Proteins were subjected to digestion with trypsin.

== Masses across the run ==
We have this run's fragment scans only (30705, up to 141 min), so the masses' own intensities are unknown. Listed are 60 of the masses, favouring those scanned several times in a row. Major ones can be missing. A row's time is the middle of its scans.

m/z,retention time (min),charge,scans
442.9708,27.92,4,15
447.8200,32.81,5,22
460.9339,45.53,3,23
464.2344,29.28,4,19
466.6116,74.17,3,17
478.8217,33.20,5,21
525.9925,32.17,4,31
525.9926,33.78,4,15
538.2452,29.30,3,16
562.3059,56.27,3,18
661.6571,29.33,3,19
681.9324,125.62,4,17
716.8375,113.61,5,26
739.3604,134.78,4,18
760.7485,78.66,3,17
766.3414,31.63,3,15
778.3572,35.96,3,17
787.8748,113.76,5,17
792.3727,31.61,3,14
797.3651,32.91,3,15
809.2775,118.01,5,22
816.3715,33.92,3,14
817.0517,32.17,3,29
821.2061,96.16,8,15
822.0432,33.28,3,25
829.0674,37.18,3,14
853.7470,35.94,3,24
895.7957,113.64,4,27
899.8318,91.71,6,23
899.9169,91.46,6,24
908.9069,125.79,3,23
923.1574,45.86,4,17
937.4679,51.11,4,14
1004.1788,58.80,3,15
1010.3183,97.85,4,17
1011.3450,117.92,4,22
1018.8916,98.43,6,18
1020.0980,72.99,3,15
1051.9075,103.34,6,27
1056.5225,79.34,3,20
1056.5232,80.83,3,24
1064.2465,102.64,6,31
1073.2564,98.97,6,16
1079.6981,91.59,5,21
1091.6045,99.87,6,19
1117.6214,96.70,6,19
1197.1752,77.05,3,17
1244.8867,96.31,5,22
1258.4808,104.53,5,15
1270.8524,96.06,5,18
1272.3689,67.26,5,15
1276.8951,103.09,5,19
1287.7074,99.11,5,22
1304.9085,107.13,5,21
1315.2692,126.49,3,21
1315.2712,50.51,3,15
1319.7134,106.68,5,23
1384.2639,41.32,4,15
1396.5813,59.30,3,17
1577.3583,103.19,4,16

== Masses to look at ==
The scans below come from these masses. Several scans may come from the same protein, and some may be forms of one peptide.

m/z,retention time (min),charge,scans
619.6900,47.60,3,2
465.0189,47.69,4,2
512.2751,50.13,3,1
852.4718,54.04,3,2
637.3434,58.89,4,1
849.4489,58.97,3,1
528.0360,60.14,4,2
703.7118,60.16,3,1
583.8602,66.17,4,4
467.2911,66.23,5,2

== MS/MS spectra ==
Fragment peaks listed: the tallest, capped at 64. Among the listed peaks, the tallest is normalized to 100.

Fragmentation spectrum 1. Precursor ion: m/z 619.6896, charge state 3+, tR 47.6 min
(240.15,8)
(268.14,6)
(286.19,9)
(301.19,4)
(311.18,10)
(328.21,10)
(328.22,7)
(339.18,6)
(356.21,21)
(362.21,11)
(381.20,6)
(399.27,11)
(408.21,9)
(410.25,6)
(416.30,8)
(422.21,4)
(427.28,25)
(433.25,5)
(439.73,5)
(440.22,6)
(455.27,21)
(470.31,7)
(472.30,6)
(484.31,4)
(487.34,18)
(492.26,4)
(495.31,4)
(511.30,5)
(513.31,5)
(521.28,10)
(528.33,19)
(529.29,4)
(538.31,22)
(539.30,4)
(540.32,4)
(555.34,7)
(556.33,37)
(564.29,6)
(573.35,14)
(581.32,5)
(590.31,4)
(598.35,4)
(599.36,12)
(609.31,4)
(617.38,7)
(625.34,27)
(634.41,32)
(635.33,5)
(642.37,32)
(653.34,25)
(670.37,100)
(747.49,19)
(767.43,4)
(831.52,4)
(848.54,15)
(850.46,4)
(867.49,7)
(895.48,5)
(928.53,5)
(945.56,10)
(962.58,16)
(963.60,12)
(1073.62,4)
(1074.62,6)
Peak labels:
416.30	y3
487.34	y4
634.41	y5
747.49	y6
848.54	y7
962.58	y8
356.21	b3
455.27	b4
556.33	b5
670.37	b6
767.43	b7
895.48	b8
286.19	y2-NH3
399.27	y3-NH3
470.31	y4-NH3
617.38	y5-NH3
945.56	y8-NH3
1073.62	y9-NH3
642.37	y11-H2O²⁺
268.14	b2-NH3
339.18	b3-NH3
538.31	b5-H2O
539.30	b5-NH3
653.34	b6-NH3
439.73	b8-NH3²⁺
328.21	a3
427.28	a4
528.33	a5
867.49	a8
433.25	internal-TLFA
Suggested sequence: RQAVTNPQNTLFAIKR [0.99]

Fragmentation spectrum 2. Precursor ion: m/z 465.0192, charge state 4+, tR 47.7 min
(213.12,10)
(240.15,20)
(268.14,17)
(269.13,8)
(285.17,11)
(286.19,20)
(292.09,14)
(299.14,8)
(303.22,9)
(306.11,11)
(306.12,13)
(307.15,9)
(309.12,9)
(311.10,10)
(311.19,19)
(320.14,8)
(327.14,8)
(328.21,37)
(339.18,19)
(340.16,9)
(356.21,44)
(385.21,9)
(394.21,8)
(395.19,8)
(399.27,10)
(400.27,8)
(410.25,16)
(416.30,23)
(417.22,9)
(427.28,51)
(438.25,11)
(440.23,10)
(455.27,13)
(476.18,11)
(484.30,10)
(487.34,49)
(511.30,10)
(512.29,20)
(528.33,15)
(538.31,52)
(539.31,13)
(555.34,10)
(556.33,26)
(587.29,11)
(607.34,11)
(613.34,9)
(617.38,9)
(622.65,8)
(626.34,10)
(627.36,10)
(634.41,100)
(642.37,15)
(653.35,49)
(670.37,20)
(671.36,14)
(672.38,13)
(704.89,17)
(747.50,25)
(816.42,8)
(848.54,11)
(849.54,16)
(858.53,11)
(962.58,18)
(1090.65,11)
Same neutral mass as scan 1, at another charge and at about the same time. Shared peaks include that scan's b5, b6, y3, y4, y5, y6, y7 and y8.
Peak labels:
303.22	y2
416.30	y3
487.34	y4
634.41	y5
747.50	y6
848.54	y7
962.58	y8
1090.65	y9
285.17	b2
356.21	b3
455.27	b4
556.33	b5
670.37	b6
286.19	y2-NH3
399.27	y3-NH3
617.38	y5-NH3
642.37	y11-H2O²⁺
268.14	b2-NH3
339.18	b3-NH3
438.25	b4-NH3
538.31	b5-H2O
653.35	b6-NH3
328.21	a3
528.33	a5
Suggested sequence: RQAVTNPQNTLFAIKR [0.99]

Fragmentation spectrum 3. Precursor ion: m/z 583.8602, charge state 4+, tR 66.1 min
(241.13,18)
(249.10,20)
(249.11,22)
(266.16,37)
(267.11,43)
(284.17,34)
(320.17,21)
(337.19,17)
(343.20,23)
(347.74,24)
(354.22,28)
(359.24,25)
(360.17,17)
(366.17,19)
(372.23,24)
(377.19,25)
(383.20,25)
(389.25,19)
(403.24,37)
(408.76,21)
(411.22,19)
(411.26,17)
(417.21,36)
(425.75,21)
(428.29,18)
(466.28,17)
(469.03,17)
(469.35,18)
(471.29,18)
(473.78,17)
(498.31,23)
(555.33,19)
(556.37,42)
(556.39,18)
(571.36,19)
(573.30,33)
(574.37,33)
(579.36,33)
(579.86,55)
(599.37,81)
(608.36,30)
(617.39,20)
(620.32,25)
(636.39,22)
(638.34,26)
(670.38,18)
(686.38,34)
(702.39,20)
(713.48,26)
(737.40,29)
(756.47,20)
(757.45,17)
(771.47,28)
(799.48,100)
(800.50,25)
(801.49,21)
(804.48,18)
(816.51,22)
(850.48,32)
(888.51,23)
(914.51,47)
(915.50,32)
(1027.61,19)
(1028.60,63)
Peak labels:
359.24	y3
816.51	y7
408.76	y7²⁺
466.28	y8²⁺
579.36	y10²⁺
799.48	y14²⁺
850.48	b7
425.75	b7²⁺
284.17	b7³⁺
498.31	y4-NH3
599.37	y5-NH3
914.51	y8-NH3
1027.61	y9-NH3
579.86	b10-NH3²⁺
636.39	b11-NH3²⁺
343.20	internal-KDV
372.23	internal-KKD
Suggested sequence: LVEHKKDVIILLDSITRLAR [0.90]

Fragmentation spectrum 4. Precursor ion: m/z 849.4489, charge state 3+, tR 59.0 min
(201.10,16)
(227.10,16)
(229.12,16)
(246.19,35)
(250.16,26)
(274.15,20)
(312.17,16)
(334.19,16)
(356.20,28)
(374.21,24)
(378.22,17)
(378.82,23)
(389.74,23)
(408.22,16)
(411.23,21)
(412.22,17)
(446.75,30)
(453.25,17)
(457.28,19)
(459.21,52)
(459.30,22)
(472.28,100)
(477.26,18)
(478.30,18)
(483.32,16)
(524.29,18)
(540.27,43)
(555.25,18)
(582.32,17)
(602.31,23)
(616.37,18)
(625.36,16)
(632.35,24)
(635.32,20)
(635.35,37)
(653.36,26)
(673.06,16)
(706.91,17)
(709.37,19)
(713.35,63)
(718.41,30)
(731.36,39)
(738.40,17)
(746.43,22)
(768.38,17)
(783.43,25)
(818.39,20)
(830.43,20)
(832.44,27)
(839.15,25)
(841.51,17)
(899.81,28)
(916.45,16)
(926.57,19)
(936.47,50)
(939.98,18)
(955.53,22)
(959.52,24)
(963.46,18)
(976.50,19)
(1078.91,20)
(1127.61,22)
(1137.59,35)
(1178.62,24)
Peak labels:
246.19	y2
472.28	y4
635.35	y5
936.47	y8
1178.62	y10
1137.59	y20²⁺
374.21	b4
602.31	b6
731.36	b7
830.43	b8
356.20	b4-H2O
713.35	b7-H2O
832.44	b16-H2O²⁺
459.21	internal-TLDE
540.27	internal-PEIAE
Suggested sequence: SGKTLDEVKPEIAELAETYPEVK [0.90]

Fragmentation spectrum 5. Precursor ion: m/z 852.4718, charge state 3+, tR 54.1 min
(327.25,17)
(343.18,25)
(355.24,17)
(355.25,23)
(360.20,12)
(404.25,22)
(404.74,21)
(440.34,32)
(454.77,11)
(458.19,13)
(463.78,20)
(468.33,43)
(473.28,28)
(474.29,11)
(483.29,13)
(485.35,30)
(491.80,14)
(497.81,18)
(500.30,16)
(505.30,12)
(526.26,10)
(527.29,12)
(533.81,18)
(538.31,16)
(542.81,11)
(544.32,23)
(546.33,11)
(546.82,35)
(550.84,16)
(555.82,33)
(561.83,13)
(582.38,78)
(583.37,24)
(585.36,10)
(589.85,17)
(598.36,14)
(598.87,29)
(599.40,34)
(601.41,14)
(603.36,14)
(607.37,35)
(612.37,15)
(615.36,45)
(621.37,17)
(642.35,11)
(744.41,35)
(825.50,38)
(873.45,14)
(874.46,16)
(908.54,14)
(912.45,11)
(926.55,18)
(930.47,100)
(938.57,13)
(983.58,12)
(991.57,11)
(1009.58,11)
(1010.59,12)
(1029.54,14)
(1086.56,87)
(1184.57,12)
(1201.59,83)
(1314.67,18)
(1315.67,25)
Peak labels:
360.20	y3
473.28	y4
544.32	y5
615.36	y6
744.41	y7
873.45	y8
930.47	y9
1029.54	y10
1086.56	y11
1201.59	y12
1314.67	y13
355.25	b3
468.33	b4
582.38	b5
825.50	b7
926.55	b8
463.78	b8²⁺
621.37	b11²⁺
343.18	y3-NH3
527.29	y5-NH3
912.45	y9-H2O
1184.57	y12-NH3
404.25	b7-H2O²⁺
404.74	b7-NH3²⁺
908.54	b8-H2O
454.77	b8-H2O²⁺
1009.58	b9-H2O
505.30	b9-H2O²⁺
555.82	b10-H2O²⁺
612.37	b11-H2O²⁺
327.25	a3
440.34	a4
874.46	y8+i
1010.59	b9-H2O+i
1315.67	y13+i
Suggested sequence: RVVINKDTTTIIDGVGEEAAIQGR [0.99]

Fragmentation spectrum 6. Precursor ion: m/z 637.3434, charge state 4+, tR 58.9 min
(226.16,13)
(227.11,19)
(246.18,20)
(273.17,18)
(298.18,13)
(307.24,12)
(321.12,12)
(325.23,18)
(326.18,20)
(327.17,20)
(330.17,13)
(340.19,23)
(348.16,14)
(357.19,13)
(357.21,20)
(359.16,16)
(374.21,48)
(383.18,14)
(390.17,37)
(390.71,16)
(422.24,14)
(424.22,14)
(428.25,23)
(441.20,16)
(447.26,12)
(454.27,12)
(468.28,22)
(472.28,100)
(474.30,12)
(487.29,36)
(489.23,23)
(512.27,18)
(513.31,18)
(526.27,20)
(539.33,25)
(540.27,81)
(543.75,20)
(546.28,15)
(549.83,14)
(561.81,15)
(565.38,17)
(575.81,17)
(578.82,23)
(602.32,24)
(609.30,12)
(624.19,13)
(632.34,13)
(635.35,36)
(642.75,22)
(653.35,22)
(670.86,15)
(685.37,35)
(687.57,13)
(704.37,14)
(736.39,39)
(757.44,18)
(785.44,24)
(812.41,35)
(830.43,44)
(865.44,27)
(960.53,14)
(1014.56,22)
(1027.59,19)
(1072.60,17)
The same neutral mass as scan 4, in a different charge state and at about the same time. Recurring here: scan 4's b4, b6, b8, y2, y4 and y5.
Peak labels:
246.18	y2
472.28	y4
635.35	y5
736.39	y6
865.44	y7
374.21	b4
487.29	b5
602.32	b6
830.43	b8
357.21	y3-H2O
454.27	y4-H2O
424.22	y7-H2O²⁺
812.41	b8-H2O
330.17	internal-TLD
340.19	internal-PEI
390.17	internal-YPE
489.23	internal-YPEV
540.27	internal-PEIAE
653.35	internal-PEIAEL
Suggested sequence: SGKTLDEVKPEIAELAETYPEVK [0.90]

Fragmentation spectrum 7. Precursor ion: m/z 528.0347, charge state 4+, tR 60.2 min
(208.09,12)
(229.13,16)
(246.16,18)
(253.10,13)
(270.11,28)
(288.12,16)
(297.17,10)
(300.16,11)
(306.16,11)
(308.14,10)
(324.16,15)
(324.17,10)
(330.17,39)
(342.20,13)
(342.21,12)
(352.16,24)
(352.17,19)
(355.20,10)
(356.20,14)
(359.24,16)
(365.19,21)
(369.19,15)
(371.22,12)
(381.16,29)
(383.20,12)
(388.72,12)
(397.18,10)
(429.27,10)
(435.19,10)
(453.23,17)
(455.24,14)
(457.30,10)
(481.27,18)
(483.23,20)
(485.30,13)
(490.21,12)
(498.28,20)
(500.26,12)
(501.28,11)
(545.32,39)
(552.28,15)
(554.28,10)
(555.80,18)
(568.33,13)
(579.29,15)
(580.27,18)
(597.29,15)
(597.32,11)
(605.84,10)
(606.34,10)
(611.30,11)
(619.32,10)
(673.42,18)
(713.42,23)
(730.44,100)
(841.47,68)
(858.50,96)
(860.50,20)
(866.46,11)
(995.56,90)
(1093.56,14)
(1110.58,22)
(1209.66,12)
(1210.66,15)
Peak labels:
246.16	y2
359.24	y3
545.32	y4
673.42	y5
730.44	y6
858.50	y7
995.56	y8
498.28	y8²⁺
1110.58	y9
555.80	y9²⁺
1209.66	y10
229.13	y2-NH3
342.21	y3-NH3
713.42	y6-NH3
841.47	y7-NH3
1093.56	y9-NH3
253.10	internal-DH
270.11	internal-GET-H2O
288.12	internal-GET
330.17	internal-TID
381.16	internal-DHQ
500.26	internal-QGKW
1210.66	y10+i
Suggested sequence: ASLGETIDIVDHQGKWLAR [0.99]

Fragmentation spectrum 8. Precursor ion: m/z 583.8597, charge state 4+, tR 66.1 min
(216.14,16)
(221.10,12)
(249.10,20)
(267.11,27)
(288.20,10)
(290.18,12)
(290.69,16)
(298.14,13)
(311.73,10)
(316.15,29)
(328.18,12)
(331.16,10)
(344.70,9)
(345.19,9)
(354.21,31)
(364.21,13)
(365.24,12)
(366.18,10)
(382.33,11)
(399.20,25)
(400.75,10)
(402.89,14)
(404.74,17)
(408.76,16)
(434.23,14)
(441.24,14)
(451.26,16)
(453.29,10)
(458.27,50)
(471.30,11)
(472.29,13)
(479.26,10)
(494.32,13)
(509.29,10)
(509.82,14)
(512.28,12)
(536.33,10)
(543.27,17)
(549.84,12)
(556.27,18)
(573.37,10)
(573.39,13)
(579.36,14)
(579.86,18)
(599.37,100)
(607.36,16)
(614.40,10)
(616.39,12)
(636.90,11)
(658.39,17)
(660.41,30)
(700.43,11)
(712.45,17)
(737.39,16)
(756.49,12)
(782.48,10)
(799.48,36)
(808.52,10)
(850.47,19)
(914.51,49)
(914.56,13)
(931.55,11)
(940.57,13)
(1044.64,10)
Same precursor as scan 3 and at about the same time. Recurring here: scan 3's b7, y7²⁺, y10²⁺ and y14²⁺.
Peak labels:
616.39	y5
365.24	y6²⁺
408.76	y7²⁺
931.55	y8
579.36	y10²⁺
799.48	y14²⁺
479.26	b4
607.36	b5
850.47	b7
599.37	y5-NH3
712.45	y6-NH3
914.51	y8-NH3
1044.64	b9-H2O
579.86	b10-NH3²⁺
451.26	a4
298.14	internal-LDS-H2O
316.15	internal-LDS
458.27	internal-SITR
509.29	internal-HKKD
Suggested sequence: LVEHKKDVIILLDSITRLAR [0.90]

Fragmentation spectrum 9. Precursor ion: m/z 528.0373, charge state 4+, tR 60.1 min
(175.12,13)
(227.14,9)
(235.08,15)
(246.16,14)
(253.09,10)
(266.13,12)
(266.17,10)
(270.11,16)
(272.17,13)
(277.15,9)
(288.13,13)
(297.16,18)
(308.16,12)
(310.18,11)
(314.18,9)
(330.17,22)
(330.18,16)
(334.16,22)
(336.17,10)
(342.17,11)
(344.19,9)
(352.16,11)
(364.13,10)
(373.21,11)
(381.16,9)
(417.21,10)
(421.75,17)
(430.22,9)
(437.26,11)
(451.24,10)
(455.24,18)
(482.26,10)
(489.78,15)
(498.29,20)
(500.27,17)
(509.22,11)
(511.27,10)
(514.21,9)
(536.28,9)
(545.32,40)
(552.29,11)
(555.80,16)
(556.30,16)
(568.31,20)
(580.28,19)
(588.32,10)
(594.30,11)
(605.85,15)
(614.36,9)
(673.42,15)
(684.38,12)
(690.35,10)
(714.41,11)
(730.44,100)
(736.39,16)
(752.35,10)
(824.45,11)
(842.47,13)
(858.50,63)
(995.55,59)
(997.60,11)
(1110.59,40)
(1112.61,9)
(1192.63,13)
The same precursor as scan 7 and at about the same time. Recurring here: scan 7's y4, y5, y6, y7, y8, y8²⁺, y9 and y9²⁺.
Peak labels:
175.12	y1
246.16	y2
545.32	y4
673.42	y5
730.44	y6
858.50	y7
995.55	y8
498.29	y8²⁺
1110.59	y9
555.80	y9²⁺
690.35	b13²⁺
1192.63	y10-NH3
330.17	internal-TID
381.16	internal-DHQ
451.24	internal-HQGK
556.30	y9²⁺+i
Suggested sequence: ASLGETIDIVDHQGKWLAR [0.90]

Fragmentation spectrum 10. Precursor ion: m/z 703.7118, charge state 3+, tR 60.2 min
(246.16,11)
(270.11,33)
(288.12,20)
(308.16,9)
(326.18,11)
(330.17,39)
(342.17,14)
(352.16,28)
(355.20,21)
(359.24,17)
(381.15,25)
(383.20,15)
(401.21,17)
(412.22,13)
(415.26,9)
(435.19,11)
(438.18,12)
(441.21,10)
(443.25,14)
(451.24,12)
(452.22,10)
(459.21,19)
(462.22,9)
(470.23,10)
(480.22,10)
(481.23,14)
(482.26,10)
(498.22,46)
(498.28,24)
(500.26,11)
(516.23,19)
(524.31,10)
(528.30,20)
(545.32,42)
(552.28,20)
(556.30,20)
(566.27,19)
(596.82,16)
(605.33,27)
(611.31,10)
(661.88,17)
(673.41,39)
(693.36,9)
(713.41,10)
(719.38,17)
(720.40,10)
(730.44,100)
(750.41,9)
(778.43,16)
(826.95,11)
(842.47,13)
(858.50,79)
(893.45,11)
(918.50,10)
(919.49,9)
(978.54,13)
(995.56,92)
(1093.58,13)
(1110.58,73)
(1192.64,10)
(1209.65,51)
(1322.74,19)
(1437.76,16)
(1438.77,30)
Same neutral mass as scan 7, at another charge and at about the same time. Recurring here: that scan's y4, y5, y6, y7, y8, y8²⁺, y9 and y10.
Peak labels:
246.16	y2
359.24	y3
545.32	y4
673.41	y5
730.44	y6
858.50	y7
995.56	y8
498.28	y8²⁺
1110.58	y9
1209.65	y10
605.33	y10²⁺
1322.74	y11
661.88	y11²⁺
1437.76	y12
719.38	y12²⁺
919.49	y16²⁺
528.30	y4-NH3
713.41	y6-NH3
978.54	y8-NH3
1192.64	y10-NH3
596.82	y10-NH3²⁺
270.11	internal-GET-H2O
288.12	internal-GET
330.17	internal-TID
352.16	internal-VDH
381.15	internal-DHQ
443.25	internal-TIDI
451.24	internal-HQGK
480.22	internal-VDHQ
500.26	internal-QGKW
Suggested sequence: ASLGETIDIVDHQGKWLAR [0.99]

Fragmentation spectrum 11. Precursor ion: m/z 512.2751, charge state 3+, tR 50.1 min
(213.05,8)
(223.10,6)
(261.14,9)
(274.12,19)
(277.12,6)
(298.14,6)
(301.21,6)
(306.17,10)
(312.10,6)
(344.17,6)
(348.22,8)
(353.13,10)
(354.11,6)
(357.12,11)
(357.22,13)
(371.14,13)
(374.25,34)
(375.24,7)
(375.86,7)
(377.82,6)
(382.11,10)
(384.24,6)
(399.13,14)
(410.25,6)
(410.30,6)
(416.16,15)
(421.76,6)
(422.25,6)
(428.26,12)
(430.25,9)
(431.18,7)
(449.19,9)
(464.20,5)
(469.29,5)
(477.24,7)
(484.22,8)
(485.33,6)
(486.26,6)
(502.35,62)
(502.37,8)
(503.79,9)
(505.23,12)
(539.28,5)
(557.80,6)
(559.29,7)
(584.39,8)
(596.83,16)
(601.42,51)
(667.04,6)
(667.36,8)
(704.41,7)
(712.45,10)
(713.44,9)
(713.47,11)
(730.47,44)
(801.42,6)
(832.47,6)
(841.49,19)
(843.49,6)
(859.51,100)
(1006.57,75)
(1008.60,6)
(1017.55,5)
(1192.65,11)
Peak labels:
374.25	y3
502.35	y4
601.42	y5
301.21	y5²⁺
730.47	y6
859.51	y7
430.25	y7²⁺
1006.57	y8
503.79	y8²⁺
1192.65	y9
596.83	y9²⁺
357.22	y3-NH3
485.33	y4-NH3
584.39	y5-NH3
712.45	y6-H2O
713.44	y6-NH3
841.49	y7-H2O
416.16	internal-NDW
428.26	internal-EVKA
505.23	internal-FEEV
Suggested sequence: INDWFEEVKAKR [0.99]

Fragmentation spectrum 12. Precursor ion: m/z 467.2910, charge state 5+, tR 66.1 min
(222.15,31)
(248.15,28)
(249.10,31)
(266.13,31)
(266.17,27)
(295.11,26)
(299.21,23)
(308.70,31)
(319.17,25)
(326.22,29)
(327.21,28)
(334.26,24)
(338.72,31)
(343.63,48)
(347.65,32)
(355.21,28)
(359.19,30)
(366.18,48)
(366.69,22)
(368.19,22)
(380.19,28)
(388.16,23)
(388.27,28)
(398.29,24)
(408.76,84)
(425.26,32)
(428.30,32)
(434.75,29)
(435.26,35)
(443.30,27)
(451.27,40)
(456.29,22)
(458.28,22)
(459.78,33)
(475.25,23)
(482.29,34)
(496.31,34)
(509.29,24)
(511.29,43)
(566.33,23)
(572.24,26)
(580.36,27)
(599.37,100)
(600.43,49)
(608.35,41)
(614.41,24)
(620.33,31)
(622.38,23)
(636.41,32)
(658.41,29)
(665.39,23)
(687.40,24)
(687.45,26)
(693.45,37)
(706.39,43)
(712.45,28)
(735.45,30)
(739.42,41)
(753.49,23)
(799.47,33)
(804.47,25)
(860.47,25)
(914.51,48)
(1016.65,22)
Peak labels:
308.70	y5²⁺
408.76	y7²⁺
735.45	b6
599.37	y5-NH3
712.45	y6-NH3
799.47	y7-NH3
914.51	y8-NH3
Suggested sequence: LVEHKKDVIILLDSITRLAR [0.60]

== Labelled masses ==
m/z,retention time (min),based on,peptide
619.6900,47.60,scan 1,RQAVTNPQNTLFAIKR
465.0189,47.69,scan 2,RQAVTNPQNTLFAIKR
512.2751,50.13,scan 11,INDWFEEVKAKR
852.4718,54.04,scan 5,RVVINKDTTTIIDGVGEEAAIQGR
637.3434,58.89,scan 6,SGKTLDEVKPEIAELAETYPEVK
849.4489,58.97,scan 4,SGKTLDEVKPEIAELAETYPEVK
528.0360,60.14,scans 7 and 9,ASLGETIDIVDHQGKWLAR
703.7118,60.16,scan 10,ASLGETIDIVDHQGKWLAR
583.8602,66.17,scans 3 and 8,LVEHKKDVIILLDSITRLAR
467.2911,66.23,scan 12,LVEHKKDVIILLDSITRLAR (uncertain)